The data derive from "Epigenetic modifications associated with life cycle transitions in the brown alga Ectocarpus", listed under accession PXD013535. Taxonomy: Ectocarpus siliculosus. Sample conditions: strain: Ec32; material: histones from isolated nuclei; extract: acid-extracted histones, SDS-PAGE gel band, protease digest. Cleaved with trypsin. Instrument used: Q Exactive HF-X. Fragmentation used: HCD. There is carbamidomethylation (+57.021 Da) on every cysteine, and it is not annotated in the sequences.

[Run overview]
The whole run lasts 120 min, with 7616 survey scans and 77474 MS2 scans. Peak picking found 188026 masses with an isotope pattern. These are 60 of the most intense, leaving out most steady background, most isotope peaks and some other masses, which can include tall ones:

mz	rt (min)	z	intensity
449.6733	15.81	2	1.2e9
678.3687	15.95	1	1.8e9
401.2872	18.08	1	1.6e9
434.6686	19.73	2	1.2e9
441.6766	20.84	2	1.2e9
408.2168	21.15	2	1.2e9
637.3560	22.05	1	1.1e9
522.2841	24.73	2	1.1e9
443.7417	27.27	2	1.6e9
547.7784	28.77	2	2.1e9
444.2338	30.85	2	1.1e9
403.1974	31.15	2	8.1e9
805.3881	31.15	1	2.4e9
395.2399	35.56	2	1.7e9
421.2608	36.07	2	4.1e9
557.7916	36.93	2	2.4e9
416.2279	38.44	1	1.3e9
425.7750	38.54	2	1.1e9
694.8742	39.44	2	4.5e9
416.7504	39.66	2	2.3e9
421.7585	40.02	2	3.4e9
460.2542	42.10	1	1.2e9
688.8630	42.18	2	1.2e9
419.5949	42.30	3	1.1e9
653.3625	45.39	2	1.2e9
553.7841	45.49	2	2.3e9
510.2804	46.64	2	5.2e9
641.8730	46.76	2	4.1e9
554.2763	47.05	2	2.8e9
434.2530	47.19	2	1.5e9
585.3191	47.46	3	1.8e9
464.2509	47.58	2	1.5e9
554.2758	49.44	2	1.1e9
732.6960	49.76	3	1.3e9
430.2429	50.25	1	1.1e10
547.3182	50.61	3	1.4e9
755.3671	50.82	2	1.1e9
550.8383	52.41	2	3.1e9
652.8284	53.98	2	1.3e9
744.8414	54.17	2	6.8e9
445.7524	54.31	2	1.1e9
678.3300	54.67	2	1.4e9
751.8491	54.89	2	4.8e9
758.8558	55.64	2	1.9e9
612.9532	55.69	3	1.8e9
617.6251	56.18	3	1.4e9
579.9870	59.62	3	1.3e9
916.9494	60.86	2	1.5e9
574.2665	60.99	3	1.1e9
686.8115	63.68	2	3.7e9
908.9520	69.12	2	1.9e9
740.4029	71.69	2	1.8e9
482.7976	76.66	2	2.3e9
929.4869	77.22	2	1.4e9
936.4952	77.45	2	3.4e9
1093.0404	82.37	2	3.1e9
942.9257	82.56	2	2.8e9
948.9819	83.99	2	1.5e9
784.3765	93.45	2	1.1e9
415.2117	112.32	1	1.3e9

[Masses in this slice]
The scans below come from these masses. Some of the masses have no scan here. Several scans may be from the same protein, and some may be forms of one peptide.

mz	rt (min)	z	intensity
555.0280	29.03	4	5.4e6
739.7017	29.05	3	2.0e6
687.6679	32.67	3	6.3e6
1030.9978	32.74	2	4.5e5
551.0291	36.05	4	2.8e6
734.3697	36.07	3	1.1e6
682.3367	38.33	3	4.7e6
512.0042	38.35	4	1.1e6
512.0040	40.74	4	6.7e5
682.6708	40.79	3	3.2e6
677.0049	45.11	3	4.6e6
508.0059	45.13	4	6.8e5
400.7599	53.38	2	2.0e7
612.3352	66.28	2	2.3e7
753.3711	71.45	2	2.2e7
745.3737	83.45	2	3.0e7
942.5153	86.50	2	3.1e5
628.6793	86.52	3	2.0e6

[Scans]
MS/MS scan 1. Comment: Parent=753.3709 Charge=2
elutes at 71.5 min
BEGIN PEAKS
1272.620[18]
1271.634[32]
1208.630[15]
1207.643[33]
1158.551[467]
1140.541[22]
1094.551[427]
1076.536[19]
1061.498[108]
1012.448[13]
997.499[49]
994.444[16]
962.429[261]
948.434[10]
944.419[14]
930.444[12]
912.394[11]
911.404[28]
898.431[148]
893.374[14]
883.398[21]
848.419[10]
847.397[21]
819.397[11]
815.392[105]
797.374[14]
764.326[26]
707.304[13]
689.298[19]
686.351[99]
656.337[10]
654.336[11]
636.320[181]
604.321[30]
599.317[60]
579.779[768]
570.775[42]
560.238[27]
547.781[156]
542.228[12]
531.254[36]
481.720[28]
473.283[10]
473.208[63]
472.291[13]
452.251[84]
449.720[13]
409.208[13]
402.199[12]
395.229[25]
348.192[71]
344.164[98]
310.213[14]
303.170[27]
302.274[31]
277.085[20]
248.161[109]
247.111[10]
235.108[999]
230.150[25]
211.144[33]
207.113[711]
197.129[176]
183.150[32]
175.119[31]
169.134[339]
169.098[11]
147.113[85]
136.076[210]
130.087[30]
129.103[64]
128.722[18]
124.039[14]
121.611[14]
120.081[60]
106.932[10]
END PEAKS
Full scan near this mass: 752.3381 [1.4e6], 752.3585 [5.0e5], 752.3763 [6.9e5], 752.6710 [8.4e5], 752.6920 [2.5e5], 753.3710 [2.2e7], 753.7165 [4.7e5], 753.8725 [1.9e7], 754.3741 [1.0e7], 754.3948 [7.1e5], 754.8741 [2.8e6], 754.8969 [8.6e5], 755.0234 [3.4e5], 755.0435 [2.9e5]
Ion assignments: y(1) = 147.11, y(2) = 248.16, y(3) = 395.23, y(4) = 452.25, y(5) = 599.32, y(6) = 686.35, y(7) = 815.39, y(8) = 962.43, y(8)++ = 481.72, y(9) = 1061.50, y(9)++ = 531.25, y(10) = 1158.55, y(10)++ = 579.78, y(11) = 1271.63, y(11)++ = 636.32, b(2) = 235.11, b(3) = 348.19, y(1)-H2O = 129.10, y(1)-NH3 = 130.09, y(2)-H2O = 230.15, y(8)-CH4SO = 898.43, y(8)-H2O = 944.42, y(8)-CH4SO++ = 449.72, y(8)-NH3++ = 473.21, y(9)-CH4SO = 997.50, y(10)-CH4SO = 1094.55, y(10)-H2O = 1140.54, y(10)-CH4SO++ = 547.78, y(10)-H2O++ = 570.78, y(11)-CH4SO = 1207.64, y(11)-CH4SO++ = 604.32, a(2) = 207.11, int. PV-CO = 169.13, int. LP-CO = 183.15, int. PV = 197.13, int. LP = 211.14, int. VM(ox) = 247.11, int. M(ox)E = 277.09, int. LPV = 310.21, int. PVM(ox) = 344.16, int. PVM(ox)ES = 560.24, int. PVM(ox)ESF = 707.30, imm. F = 120.08, imm. Y = 136.08
Best candidate: AYLPVM(ox)ESFGFTK
Estimated confidence: confident
Other candidates: -
From: EF2, translation elongation factor 2 (EF2, D7FZQ6)

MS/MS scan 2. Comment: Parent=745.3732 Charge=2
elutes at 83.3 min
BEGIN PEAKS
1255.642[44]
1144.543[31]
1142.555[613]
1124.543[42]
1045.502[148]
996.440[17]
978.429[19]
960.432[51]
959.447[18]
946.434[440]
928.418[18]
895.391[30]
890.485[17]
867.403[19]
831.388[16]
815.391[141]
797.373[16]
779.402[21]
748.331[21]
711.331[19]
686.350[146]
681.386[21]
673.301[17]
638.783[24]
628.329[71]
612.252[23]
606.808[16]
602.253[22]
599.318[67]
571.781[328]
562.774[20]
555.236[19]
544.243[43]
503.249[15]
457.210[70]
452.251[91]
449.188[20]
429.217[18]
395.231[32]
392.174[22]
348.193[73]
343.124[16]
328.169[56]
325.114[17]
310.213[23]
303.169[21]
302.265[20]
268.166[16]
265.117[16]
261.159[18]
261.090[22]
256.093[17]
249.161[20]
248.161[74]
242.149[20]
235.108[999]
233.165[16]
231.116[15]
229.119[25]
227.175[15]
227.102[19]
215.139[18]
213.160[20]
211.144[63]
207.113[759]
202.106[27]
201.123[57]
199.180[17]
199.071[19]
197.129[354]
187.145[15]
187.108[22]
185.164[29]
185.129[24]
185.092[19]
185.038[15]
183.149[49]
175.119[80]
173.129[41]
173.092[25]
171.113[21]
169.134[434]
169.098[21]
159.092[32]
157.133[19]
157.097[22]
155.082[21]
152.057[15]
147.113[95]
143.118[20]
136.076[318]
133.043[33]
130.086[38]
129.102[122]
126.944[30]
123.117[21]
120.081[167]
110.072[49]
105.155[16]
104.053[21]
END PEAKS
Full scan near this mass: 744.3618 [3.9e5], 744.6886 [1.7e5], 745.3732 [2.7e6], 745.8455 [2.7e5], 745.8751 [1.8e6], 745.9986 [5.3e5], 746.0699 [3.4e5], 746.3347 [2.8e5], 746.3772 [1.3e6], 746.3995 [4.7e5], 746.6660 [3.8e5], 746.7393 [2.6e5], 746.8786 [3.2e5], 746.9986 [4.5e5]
Compared with scan 1, this peptide measures about 16.00 Da lighter. Recurring here: scan 1's b(3), y(1), y(2), y(3), y(4), y(5), y(6) and y(7). Shifted by that mass, divided by the ion's charge: scan 1's y(8) to 946.43, y(9) to 1045.50, y(10) to 1142.56, y(10)++ to 571.78, y(11) to 1255.64.
Ion assignments: y(1) = 147.11, y(2) = 248.16, y(3) = 395.23, y(4) = 452.25, y(5) = 599.32, y(6) = 686.35, y(7) = 815.39, y(8) = 946.43, y(9) = 1045.50, y(10) = 1142.56, y(10)++ = 571.78, y(11) = 1255.64, y(11)++ = 628.33, b(2) = 235.11, b(3) = 348.19, y(1)-H2O = 129.10, y(1)-NH3 = 130.09, y(8)-H2O = 928.42, y(10)-H2O = 1124.54, y(10)-H2O++ = 562.77, a(2) = 207.11, int. PV-CO = 169.13, int. LP-CO = 183.15, int. PV = 197.13, int. LP = 211.14, int. VM = 231.12, int. ME = 261.09, int. LPV = 310.21, int. PVM = 328.17, int. PVME = 457.21, int. PVMES = 544.24, imm. M = 104.05, imm. F = 120.08, imm. Y = 136.08
Best candidate: AYLPVMESFGFTK
Estimated confidence: confident
Other candidates: -
From: EF2, translation elongation factor 2 (EF2, D7FZQ6)

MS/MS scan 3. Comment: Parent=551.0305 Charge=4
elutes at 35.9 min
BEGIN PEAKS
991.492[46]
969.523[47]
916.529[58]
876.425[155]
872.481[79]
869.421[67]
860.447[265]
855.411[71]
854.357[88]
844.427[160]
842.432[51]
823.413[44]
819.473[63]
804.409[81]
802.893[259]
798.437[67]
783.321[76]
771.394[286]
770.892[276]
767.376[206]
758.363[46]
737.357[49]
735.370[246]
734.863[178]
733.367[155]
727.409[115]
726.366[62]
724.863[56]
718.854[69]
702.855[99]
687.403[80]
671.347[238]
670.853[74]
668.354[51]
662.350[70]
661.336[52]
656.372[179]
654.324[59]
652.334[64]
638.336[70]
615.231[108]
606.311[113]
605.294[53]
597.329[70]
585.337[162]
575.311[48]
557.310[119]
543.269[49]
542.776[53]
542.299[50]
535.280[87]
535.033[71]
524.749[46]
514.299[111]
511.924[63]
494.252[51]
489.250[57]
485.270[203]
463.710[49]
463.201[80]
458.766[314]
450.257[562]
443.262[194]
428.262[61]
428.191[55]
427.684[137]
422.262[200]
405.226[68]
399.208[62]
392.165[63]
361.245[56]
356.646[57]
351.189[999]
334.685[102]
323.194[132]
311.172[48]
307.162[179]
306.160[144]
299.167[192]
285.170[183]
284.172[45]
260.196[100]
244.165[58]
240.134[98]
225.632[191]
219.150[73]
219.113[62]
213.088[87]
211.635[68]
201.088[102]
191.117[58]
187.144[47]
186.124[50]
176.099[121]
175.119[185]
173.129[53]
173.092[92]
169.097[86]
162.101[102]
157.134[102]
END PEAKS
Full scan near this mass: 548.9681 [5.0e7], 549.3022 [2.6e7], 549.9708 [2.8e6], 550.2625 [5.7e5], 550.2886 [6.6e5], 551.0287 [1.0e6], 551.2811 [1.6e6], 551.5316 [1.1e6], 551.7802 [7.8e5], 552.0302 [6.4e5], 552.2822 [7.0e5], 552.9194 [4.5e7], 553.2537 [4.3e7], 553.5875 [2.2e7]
Ion assignments: y(2) = 260.20, y(3) = 361.25, y(9) = 991.49, y(11)++ = 638.34, y(12)++ = 702.86, y(13)++ = 767.38, y(13)+++ = 511.92, y(14)++ = 802.89, y(15)++ = 876.43, b(3) = 351.19, b(3)++ = 176.10, b(4) = 450.26, b(4)++ = 225.63, b(5) = 597.33, b(5)++ = 299.17, b(6) = 668.35, b(6)++ = 334.69, b(7)++ = 399.21, b(11)++ = 654.32, b(13)++ = 733.37, b(13)+++ = 489.25, b(15)++ = 855.41, y(12)-CH4SO++ = 670.85, y(13)-CH4SO++ = 735.37, y(13)-H2O++ = 758.36, y(14)-CH4SO++ = 770.89, y(15)-CH4SO++ = 844.43, b(13)-NH3++ = 724.86, a(3) = 323.19, a(4) = 422.26, p-CH4SO++++ = 535.03, p-CH4SO++++ M+1 = 535.28, y(14)-CH4SO++ M+1 = 771.39
Best candidate: RGHVFAEEQRPGTPM(ox)MTLK
Estimated confidence: fairly confident
Other candidates: RGHVFAEEQRPGTPMM(ox)TLK, doubtful
Same sequence; the site is what is uncertain.
From: EF2, translation elongation factor 2 (EF2, D7FZQ6)

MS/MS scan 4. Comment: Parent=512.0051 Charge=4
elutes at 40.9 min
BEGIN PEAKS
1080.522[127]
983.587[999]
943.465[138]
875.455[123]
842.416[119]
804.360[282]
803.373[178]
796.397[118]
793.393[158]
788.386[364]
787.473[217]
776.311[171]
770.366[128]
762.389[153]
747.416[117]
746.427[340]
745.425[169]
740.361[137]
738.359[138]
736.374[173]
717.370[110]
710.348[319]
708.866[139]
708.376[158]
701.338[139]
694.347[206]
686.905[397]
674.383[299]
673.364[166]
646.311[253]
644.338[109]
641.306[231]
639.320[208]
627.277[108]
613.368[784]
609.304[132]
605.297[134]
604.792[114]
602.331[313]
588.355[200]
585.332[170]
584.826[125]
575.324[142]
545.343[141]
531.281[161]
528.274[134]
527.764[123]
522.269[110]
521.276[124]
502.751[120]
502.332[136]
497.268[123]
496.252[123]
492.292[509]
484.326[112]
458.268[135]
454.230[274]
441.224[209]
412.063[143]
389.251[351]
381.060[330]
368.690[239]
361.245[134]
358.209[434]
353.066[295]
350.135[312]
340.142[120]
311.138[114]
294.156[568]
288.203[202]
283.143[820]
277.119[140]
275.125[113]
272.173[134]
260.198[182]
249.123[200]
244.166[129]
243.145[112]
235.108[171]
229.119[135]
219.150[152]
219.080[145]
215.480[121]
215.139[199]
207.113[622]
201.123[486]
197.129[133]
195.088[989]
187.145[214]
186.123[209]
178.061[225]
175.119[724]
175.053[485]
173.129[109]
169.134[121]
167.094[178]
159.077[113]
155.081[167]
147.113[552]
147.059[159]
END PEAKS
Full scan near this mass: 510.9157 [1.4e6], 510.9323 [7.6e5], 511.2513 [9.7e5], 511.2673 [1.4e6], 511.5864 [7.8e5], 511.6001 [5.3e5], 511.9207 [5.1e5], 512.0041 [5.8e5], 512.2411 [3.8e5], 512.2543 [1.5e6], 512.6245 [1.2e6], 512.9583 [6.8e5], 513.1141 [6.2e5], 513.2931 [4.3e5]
Against scan 3, the neutral mass is about 156.10 Da lighter. Shared peaks include that scan's y(2) and y(3). Shifted by that mass: scan 3's b(3) to 195.09 (b(2) here), b(4) to 294.16 (b(3) here), b(5) to 441.22 (b(4) here).
Ion assignments: y(1) = 147.11, y(2) = 260.20, y(3) = 361.25, y(5) = 639.32, y(6) = 736.37, y(6)++ = 368.69, y(9)++ = 496.25, b(2) = 195.09, b(3) = 294.16, b(4) = 441.22, b(6) = 641.31, b(11)++ = 604.79, y(5)-CH4SO = 575.32, b(12)-H2O++ = 646.31, a(2) = 167.09, b(11)++ M+1 = 605.30
Best candidate: GHVFAEEQRPGTPM(ox)MTLK
Estimated confidence: leaning
Other candidates: GHVFAEEQRPGTPMM(ox)TLK, doubtful
Same sequence; the site is what is uncertain.
From: EF2, translation elongation factor 2 (EF2, D7FZQ6)

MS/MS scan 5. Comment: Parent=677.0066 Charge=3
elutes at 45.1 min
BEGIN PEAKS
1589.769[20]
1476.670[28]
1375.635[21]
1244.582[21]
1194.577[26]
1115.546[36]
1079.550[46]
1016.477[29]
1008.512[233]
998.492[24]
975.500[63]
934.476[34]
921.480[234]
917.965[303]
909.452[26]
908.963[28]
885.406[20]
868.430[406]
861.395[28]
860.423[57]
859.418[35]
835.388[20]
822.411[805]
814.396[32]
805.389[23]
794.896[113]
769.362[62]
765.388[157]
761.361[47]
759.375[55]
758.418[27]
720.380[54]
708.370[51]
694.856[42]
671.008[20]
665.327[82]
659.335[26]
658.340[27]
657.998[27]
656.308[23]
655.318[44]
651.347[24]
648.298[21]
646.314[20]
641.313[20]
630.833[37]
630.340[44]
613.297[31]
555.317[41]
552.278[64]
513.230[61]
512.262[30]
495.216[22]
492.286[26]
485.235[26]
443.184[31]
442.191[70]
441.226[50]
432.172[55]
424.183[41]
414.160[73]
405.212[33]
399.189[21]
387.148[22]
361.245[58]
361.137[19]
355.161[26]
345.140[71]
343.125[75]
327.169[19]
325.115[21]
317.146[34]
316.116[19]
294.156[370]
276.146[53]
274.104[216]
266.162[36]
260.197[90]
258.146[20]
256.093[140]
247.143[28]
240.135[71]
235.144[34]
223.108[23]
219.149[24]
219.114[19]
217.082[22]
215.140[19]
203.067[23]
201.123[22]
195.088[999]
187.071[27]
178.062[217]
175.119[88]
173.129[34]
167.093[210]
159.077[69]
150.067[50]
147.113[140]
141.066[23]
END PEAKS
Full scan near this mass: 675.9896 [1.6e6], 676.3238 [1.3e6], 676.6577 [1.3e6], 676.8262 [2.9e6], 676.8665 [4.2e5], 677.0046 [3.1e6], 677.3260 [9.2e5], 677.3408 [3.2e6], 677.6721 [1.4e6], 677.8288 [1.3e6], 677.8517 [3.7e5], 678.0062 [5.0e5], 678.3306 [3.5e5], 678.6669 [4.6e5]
Against scan 3, this peptide measures about 172.09 Da lighter. Shared peaks include scan 3's y(2) and y(3). Moved by the same mass, divided by the ion's charge: scan 3's b(15)++ to 769.36 (b(14)++ here).
Ion assignments: y(1) = 147.11, y(2) = 260.20, y(3) = 361.25, y(4) = 492.29, y(6) = 720.38, y(9) = 975.50, y(11)++ = 630.34, y(12)++ = 694.86, y(13)++ = 759.38, y(14)++ = 794.90, y(15)++ = 868.43, y(16)++ = 917.97, y(17)+++ = 658.00, b(2) = 195.09, b(3) = 294.16, b(4) = 441.23, b(5) = 512.26, b(12)++ = 655.32, b(14)++ = 769.36, b(16)++ = 885.41, y(15)-H2O++ = 859.42, y(16)-H2O++ = 908.96, y(16)-NH3++ = 909.45, b(3)-H2O = 276.15, b(12)-H2O++ = 646.31, a(2) = 167.09, a(3) = 266.16, p-H2O+++ = 671.01, int. GT-H2O = 141.07, int. GT = 159.08, int. TL = 215.14, int. FA = 219.11, int. VF-CO = 219.15, int. VF = 247.14
Best candidate: GHVFAEEQRPGTPMMTLK
Estimated confidence: confident
Other candidates: -
From: EF2, translation elongation factor 2 (EF2, D7FZQ6)

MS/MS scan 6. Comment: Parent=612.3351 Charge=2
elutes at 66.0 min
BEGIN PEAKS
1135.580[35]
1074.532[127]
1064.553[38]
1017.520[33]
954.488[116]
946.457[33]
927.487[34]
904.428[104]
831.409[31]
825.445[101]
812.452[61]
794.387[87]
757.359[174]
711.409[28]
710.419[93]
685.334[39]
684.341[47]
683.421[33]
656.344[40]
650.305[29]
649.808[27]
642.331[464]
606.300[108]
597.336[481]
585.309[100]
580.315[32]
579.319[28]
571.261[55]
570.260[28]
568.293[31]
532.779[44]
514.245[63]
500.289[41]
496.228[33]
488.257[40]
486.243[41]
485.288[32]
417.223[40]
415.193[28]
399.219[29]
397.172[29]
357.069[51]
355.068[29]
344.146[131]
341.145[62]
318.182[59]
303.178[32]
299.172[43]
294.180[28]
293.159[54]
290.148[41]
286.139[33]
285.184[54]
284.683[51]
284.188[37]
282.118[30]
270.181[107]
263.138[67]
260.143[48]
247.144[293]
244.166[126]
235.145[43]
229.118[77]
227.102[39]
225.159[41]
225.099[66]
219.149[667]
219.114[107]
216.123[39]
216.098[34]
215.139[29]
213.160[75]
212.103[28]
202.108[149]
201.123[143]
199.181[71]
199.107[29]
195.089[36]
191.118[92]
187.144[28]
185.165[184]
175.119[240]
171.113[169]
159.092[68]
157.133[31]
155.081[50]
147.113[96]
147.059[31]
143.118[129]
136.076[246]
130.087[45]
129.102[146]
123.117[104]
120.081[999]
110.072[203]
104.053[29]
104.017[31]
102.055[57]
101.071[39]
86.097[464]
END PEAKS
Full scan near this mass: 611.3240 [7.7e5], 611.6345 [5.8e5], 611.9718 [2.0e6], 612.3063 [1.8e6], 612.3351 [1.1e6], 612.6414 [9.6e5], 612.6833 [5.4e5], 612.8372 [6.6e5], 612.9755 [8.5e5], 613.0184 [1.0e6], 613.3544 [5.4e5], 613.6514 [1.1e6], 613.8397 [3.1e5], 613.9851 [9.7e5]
Ion assignments: y(1) = 175.12, y(2) = 290.15, y(5) = 597.34, y(5)++ = 299.17, y(6) = 710.42, y(7) = 825.45, y(8) = 954.49, b(2) = 171.11, b(3) = 270.18, b(4) = 399.22, y(5)-H2O = 579.32, y(5)-NH3 = 580.32, a(2) = 143.12, int. VED = 344.15, imm. L/I = 86.10, imm. E = 102.06
Best candidate: GLVEDIPPLDR
Estimated confidence: confident
Other candidates: -
From: EF2, translation elongation factor 2 (EF2, D7FZQ6)
Probable second peptide in the scan: LVYVILAHDEPAQIVR (3+), giving b(2) = 213.16, y(6) = 683.42, y(8) = 927.49, y(9) = 1064.55, y(10) = 1135.58

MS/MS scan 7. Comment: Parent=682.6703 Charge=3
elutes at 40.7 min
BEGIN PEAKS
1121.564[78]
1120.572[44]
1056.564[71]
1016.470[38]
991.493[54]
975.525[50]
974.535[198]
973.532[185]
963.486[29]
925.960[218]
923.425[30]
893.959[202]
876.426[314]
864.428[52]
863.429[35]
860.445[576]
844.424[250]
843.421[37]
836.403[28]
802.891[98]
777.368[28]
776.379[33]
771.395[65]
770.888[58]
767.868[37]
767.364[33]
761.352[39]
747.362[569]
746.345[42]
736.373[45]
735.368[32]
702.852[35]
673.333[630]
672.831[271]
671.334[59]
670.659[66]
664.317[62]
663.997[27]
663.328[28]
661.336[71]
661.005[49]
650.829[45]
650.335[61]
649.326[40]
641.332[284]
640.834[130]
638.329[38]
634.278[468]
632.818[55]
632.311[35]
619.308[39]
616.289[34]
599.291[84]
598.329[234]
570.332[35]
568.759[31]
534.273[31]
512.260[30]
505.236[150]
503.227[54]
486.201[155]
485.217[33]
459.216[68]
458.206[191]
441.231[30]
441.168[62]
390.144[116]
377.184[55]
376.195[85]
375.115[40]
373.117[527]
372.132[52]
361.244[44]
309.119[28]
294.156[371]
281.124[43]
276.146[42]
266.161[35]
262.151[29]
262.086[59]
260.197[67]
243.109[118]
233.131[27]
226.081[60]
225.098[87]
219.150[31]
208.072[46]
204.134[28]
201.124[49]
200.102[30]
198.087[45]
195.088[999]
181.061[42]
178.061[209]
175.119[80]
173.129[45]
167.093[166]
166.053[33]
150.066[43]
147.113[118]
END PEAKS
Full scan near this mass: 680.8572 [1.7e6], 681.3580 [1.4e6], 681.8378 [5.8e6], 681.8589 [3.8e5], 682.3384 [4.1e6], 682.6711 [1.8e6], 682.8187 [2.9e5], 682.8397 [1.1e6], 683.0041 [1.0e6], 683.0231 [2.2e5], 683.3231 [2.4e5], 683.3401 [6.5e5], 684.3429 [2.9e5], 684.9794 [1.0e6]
Ion assignments: y(1) = 147.11, y(2) = 260.20, y(3) = 361.24, y(6) = 736.37, y(9) = 991.49, y(11)++ = 638.33, y(12)++ = 702.85, y(14)++ = 802.89, y(15)++ = 876.43, y(16)++ = 925.96, y(17)+++ = 663.33, b(2) = 195.09, b(3) = 294.16, b(5) = 512.26, b(14)++ = 777.37, y(14)-CH4SO++ = 770.89, y(15)-CH4SO++ = 844.42, y(16)-CH4SO++ = 893.96, b(3)-H2O = 276.15, a(2) = 167.09, a(3) = 266.16, p-CH4SO+++ = 661.01, p-CH4SO+++ M+1 = 661.34, y(14)-CH4SO++ M+1 = 771.40
Best candidate: GHVFAEEQRPGTPM(ox)MTLK selected as M+1
Estimated confidence: leaning
Other candidates: GHVFAEEQRPGTPMM(ox)TLK selected as M+1, doubtful
Same sequence; the site is what is uncertain.
From: EF2, translation elongation factor 2 (EF2, D7FZQ6)

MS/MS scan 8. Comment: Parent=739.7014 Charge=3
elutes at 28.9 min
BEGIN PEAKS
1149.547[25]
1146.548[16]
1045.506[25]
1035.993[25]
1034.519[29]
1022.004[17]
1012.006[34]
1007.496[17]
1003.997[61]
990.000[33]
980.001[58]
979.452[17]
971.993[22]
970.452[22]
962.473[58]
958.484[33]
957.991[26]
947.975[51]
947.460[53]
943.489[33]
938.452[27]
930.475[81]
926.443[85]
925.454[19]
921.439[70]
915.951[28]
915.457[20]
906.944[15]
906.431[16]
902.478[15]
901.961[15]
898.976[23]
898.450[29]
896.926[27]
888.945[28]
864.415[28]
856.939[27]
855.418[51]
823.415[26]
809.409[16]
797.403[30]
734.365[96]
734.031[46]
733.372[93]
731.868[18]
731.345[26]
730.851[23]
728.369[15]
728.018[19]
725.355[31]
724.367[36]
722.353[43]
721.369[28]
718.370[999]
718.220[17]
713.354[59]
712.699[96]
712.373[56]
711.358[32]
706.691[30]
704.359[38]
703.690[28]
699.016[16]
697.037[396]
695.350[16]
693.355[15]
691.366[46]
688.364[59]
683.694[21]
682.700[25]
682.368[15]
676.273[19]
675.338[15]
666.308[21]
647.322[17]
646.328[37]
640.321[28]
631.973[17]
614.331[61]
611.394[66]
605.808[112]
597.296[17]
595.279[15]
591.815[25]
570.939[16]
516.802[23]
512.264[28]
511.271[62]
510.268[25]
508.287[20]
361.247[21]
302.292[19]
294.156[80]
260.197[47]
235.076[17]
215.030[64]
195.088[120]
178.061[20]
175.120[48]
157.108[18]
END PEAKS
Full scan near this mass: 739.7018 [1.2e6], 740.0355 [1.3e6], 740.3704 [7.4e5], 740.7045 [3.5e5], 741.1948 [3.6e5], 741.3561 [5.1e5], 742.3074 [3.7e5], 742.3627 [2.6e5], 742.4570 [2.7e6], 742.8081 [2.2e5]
Relative to scan 3, this peptide measures about 15.99 Da heavier. The peaks in common include scan 3's b(13)++, b(15)++, y(2) and y(3). Shifted by that mass, divided by the ion's charge: that scan's y(9) to 1007.50, y(11)++ to 646.33.
Ion assignments: y(2) = 260.20, y(3) = 361.25, y(4) = 508.29, y(9) = 1007.50, y(11)++ = 646.33, b(7) = 797.40, b(8) = 926.44, b(10)++ = 605.81, b(13)++ = 733.37, b(15)++ = 855.42, b(17)++ = 979.45, b(18)++ = 1035.99, y(6)-H2O = 734.37, y(9)-CH4SO = 943.49, y(10)-NH3 = 1146.55, y(11)-CH4SO++ = 614.33, y(16)-NH3++ = 925.45, y(18)-H2O++ = 1022.00, b(10)-NH3++ = 597.30, b(13)-H2O++ = 724.37, b(17)-H2O++ = 970.45, a(8) = 898.45, p-CH4SO+++ = 718.37, p-NH3+++ = 734.03
Best candidate: RGHVFAEEQRPGTPM(ox)M(ox)TLK
Estimated confidence: fairly confident
Other candidates: -
From: EF2, translation elongation factor 2 (EF2, D7FZQ6)

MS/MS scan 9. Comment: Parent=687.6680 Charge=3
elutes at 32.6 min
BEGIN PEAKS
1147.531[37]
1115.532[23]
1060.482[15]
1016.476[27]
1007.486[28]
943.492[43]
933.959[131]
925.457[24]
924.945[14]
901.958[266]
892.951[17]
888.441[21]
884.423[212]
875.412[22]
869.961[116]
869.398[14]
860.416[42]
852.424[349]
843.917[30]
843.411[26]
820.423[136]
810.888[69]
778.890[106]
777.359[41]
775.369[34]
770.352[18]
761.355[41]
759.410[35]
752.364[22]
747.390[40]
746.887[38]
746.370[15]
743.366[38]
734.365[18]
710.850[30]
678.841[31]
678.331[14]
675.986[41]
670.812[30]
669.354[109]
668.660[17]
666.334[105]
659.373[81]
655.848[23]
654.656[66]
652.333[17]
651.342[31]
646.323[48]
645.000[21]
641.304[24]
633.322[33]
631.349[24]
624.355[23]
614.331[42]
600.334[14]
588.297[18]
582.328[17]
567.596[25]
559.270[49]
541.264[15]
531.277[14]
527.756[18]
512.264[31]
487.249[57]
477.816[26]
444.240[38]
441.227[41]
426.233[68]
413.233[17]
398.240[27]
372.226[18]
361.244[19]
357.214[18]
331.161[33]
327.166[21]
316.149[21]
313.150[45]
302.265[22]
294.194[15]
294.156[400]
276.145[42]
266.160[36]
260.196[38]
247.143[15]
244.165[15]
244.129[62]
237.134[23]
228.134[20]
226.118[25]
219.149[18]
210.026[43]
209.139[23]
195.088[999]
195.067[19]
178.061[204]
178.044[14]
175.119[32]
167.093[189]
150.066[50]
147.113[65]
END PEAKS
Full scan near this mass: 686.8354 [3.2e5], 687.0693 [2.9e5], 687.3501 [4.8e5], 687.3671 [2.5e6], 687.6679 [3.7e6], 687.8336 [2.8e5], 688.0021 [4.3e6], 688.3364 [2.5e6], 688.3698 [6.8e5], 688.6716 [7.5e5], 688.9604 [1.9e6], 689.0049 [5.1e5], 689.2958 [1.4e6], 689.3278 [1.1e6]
Against scan 5, this peptide measures about 31.98 Da heavier. The peaks in common include scan 5's b(2), b(3), b(4), b(5), y(1), y(2) and y(3). Moved by the same mass, divided by the ion's charge: that scan's y(6) to 752.36, y(9) to 1007.49, y(11)++ to 646.32, y(12)++ to 710.85, y(13)++ to 775.37.
Ion assignments: y(1) = 147.11, y(2) = 260.20, y(3) = 361.24, y(6) = 752.36, y(9) = 1007.49, y(11)++ = 646.32, y(12)++ = 710.85, y(13)++ = 775.37, y(14)++ = 810.89, y(15)++ = 884.42, y(16)++ = 933.96, y(17)+++ = 668.66, b(2) = 195.09, b(3) = 294.16, b(4) = 441.23, b(5) = 512.26, b(6) = 641.30, b(7) = 770.35, b(9)++ = 527.76, b(14)++ = 777.36, y(6)-H2O = 734.37, y(9)-CH4SO = 943.49, y(11)-CH4SO++ = 614.33, y(14)-CH4SO++ = 778.89, y(15)-CH4SO++ = 852.42, y(15)-H2O++ = 875.41, y(16)-CH4SO++ = 901.96, y(16)-H2O++ = 924.95, b(3)-H2O = 276.15, a(2) = 167.09, a(3) = 266.16, p-CH4SO+++ = 666.33, int. HV-CO = 209.14, int. VF-CO = 219.15, int. HV = 237.13, int. VF = 247.14
Best candidate: GHVFAEEQRPGTPM(ox)M(ox)TLK
Estimated confidence: confident
Other candidates: -
From: EF2, translation elongation factor 2 (EF2, D7FZQ6)

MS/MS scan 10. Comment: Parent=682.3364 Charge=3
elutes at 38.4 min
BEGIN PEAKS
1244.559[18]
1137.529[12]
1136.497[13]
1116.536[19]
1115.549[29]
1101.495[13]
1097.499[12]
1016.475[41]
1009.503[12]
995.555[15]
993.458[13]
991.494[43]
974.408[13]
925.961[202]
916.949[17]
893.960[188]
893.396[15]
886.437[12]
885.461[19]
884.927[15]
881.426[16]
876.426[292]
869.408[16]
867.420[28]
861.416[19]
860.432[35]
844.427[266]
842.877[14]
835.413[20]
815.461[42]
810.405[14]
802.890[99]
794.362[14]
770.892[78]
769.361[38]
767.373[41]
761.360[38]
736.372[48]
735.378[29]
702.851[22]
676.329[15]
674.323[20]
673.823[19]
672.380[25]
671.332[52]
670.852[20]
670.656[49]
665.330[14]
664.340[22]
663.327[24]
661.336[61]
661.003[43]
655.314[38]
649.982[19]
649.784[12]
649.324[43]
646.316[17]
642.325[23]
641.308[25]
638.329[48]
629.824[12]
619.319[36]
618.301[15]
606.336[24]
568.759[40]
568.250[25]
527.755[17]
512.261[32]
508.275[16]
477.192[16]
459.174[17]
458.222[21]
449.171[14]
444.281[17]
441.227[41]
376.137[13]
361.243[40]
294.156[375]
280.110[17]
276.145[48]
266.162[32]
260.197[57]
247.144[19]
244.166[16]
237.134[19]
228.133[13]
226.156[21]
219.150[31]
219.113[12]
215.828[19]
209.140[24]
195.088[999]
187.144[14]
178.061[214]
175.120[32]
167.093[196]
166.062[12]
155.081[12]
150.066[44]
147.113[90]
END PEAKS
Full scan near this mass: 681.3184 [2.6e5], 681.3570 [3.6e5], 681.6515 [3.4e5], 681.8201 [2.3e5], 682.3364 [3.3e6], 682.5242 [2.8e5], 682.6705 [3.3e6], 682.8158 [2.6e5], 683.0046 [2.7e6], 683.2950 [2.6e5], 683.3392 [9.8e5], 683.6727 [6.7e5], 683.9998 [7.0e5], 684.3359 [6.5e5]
Relative to scan 9, this peptide measures about 15.99 Da lighter. The peaks in common include scan 9's b(3), b(4), b(5), b(6), b(9)++, y(1), y(2) and y(3). Moved by the same mass, divided by the ion's charge: scan 9's b(14)++ to 769.36, y(6) to 736.37, y(9) to 991.49, y(11)++ to 638.33, y(12)++ to 702.85.
Ion assignments: y(1) = 147.11, y(2) = 260.20, y(3) = 361.24, y(4) = 508.28, y(6) = 736.37, y(9) = 991.49, y(11)++ = 638.33, y(12)++ = 702.85, y(13)++ = 767.37, y(14)++ = 802.89, y(15)++ = 876.43, y(16)++ = 925.96, y(17)+++ = 663.33, b(2) = 195.09, b(3) = 294.16, b(4) = 441.23, b(5) = 512.26, b(6) = 641.31, b(9)++ = 527.76, b(12)++ = 655.31, b(14)++ = 769.36, b(15)++ = 842.88, b(16)++ = 893.40, y(4)-CH4SO = 444.28, y(11)-NH3++ = 629.82, y(12)-CH4SO++ = 670.85, y(13)-CH4SO++ = 735.38, y(14)-CH4SO++ = 770.89, y(15)-CH4SO++ = 844.43, y(15)-H2O++ = 867.42, y(16)-CH4SO++ = 893.96, y(16)-H2O++ = 916.95, b(3)-H2O = 276.15, b(12)-H2O++ = 646.32, a(2) = 167.09, a(3) = 266.16, p-CH4SO+++ = 661.00, p-H2O+++ = 676.33, int. PG = 155.08, int. HV-CO = 209.14, int. FA = 219.11, int. VF-CO = 219.15, int. HV = 237.13, int. VF = 247.14, int. PMM(ox) = 376.14, p-CH4SO+++ M+1 = 661.34
Best candidate: GHVFAEEQRPGTPMM(ox)TLK
Estimated confidence: fairly confident
Other candidates: GHVFAEEQRPGTPM(ox)MTLK, doubtful
Same sequence; the site is what is uncertain.
From: EF2, translation elongation factor 2 (EF2, D7FZQ6)

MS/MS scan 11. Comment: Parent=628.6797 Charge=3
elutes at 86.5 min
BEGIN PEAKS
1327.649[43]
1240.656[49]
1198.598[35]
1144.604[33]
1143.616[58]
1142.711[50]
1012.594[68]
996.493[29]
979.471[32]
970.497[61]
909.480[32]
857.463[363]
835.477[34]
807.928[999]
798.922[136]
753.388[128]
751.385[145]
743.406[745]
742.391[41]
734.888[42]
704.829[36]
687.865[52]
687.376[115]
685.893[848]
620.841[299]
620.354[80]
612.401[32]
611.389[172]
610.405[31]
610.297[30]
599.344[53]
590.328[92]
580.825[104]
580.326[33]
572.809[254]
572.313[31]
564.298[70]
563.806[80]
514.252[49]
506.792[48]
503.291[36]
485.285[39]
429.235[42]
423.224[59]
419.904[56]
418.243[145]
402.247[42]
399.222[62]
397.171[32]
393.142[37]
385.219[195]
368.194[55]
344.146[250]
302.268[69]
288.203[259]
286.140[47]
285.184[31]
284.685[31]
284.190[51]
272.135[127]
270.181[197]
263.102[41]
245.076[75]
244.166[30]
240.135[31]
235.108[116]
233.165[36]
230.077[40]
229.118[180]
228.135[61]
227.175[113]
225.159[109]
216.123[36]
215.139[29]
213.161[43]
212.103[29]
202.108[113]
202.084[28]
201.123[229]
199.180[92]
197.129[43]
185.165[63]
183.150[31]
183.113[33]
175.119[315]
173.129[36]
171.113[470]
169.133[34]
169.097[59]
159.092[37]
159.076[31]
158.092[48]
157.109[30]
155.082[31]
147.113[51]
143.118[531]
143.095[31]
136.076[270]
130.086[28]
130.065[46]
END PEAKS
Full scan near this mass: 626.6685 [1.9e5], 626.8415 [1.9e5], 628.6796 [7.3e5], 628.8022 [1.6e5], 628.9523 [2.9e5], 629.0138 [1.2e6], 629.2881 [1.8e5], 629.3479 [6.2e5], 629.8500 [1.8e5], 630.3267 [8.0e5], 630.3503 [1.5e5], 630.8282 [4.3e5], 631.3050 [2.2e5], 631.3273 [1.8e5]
Compared with scan 6, the neutral mass is about 660.36 Da heavier. Recurring here: scan 6's b(2), b(3) and b(4). Shifted by that mass: scan 6's y(1) to 835.48 (y(6) here).
Ion assignments: y(2) = 288.20, y(6) = 835.48, y(6)++ = 418.24, y(9)++ = 580.83, y(11)++ = 685.89, y(12)++ = 743.41, y(13)++ = 807.93, y(14)++ = 857.46, b(2) = 171.11, b(3) = 270.18, b(4) = 399.22, b(5) = 514.25, b(14)++ = 798.92, y(3)-H2O = 385.22, y(9)-NH3 = 1143.62, y(9)-NH3++ = 572.31, y(10)-NH3++ = 620.84, y(12)-NH3++ = 734.89, a(2) = 143.12, int. LV-CO = 185.17, int. VE-CO = 201.12, int. LV = 213.16, int. VE = 229.12, int. ED = 245.08, int. DR = 272.14, int. VED = 344.15, int. DIPP = 423.22, int. PPLDRY = 742.39, imm. Y = 136.08
Best candidate: GLVEDIPPLDRYLDRL
Estimated confidence: fairly confident
Other candidates: -
From: EF2, translation elongation factor 2 (EF2, D7FZQ6)

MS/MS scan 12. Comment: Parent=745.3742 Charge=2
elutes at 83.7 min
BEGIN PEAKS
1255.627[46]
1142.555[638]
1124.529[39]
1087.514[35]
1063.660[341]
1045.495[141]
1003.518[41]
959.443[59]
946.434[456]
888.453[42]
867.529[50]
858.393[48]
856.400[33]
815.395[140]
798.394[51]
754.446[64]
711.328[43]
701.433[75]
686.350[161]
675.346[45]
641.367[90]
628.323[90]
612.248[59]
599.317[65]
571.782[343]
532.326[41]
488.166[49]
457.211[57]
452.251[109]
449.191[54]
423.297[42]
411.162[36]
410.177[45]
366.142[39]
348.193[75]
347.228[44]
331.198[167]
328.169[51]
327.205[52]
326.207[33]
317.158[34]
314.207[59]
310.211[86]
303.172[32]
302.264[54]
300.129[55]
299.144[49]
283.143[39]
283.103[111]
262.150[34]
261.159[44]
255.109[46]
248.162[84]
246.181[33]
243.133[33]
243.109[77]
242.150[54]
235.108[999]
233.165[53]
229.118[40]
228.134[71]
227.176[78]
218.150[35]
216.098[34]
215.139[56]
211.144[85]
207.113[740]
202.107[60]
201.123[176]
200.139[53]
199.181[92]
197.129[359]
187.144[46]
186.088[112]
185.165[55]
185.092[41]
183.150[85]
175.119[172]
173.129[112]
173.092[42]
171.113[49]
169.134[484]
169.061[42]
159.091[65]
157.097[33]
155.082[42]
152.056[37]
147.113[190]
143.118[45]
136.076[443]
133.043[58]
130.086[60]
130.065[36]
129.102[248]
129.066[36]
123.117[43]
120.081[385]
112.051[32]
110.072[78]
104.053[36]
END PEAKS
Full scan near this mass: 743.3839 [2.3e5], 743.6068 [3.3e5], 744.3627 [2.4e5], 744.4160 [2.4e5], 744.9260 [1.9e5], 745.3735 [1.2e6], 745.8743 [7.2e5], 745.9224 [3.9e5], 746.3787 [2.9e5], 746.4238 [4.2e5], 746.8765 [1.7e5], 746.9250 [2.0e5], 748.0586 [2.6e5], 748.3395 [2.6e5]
Same precursor as scan 2 and at about the same time. Shared peaks include scan 2's y(5), y(6), y(7), y(8), y(9), y(10), y(10)++ and y(11)++.
Ion assignments: y(1) = 147.11, y(2) = 248.16, y(4) = 452.25, y(5) = 599.32, y(6) = 686.35, y(7) = 815.40, y(8) = 946.43, y(9) = 1045.50, y(10) = 1142.56, y(10)++ = 571.78, y(11)++ = 628.32, b(2) = 235.11, b(3) = 348.19, y(1)-H2O = 129.10, y(1)-NH3 = 130.09, a(2) = 207.11, int. PV-CO = 169.13, int. LP-CO = 183.15, int. PV = 197.13, int. LP = 211.14, int. LPV = 310.21, int. PVM = 328.17, int. PVME = 457.21, imm. M = 104.05, imm. F = 120.08, imm. Y = 136.08
Best candidate: AYLPVMESFGFTK
Estimated confidence: confident
Other candidates: -
From: EF2, translation elongation factor 2 (EF2, D7FZQ6)
Probable second peptide in the scan: ANGGQPVLIFFTVK (2+), giving b(2) = 186.09, b(3) = 243.11, y(2) = 246.18, b(4) = 300.13, y(3) = 347.23, y(5) = 641.37, y(6) = 754.45, y(7) = 867.53, y(9) = 1063.66

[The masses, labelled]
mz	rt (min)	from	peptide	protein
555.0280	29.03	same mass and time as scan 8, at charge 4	RGHVFAEEQRPGTPM(ox)M(ox)TLK	EF2
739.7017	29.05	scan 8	RGHVFAEEQRPGTPM(ox)M(ox)TLK	EF2
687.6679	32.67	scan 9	GHVFAEEQRPGTPM(ox)M(ox)TLK	EF2
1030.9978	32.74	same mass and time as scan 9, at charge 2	GHVFAEEQRPGTPM(ox)M(ox)TLK	EF2
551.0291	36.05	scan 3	RGHVFAEEQRPGTPM(ox)MTLK (site uncertain)	EF2
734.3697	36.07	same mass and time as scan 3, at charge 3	RGHVFAEEQRPGTPM(ox)MTLK (site uncertain)	EF2
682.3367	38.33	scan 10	GHVFAEEQRPGTPMM(ox)TLK (site uncertain)	EF2
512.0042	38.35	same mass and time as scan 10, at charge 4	GHVFAEEQRPGTPMM(ox)TLK (site uncertain)	EF2
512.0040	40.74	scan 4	GHVFAEEQRPGTPM(ox)MTLK (site uncertain)	EF2
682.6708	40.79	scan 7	GHVFAEEQRPGTPM(ox)MTLK selected as M+1 (site uncertain)	EF2
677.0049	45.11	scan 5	GHVFAEEQRPGTPMMTLK	EF2
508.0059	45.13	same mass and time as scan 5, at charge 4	GHVFAEEQRPGTPMMTLK	EF2
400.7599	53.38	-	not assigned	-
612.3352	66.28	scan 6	GLVEDIPPLDR	EF2
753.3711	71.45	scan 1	AYLPVM(ox)ESFGFTK	EF2
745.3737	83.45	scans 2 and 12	AYLPVMESFGFTK	EF2
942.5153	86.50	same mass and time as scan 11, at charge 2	GLVEDIPPLDRYLDRL	EF2
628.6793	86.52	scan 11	GLVEDIPPLDRYLDRL	EF2

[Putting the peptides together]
- Scans 1, 2, 3, 4, 5, 6, 7, 8, 9, 10, 11 and 12: 5 peptides of EF2, translation elongation factor 2 (EF2, D7FZQ6). These scans cover residues 790-821 and 866-881 of its 881 residues.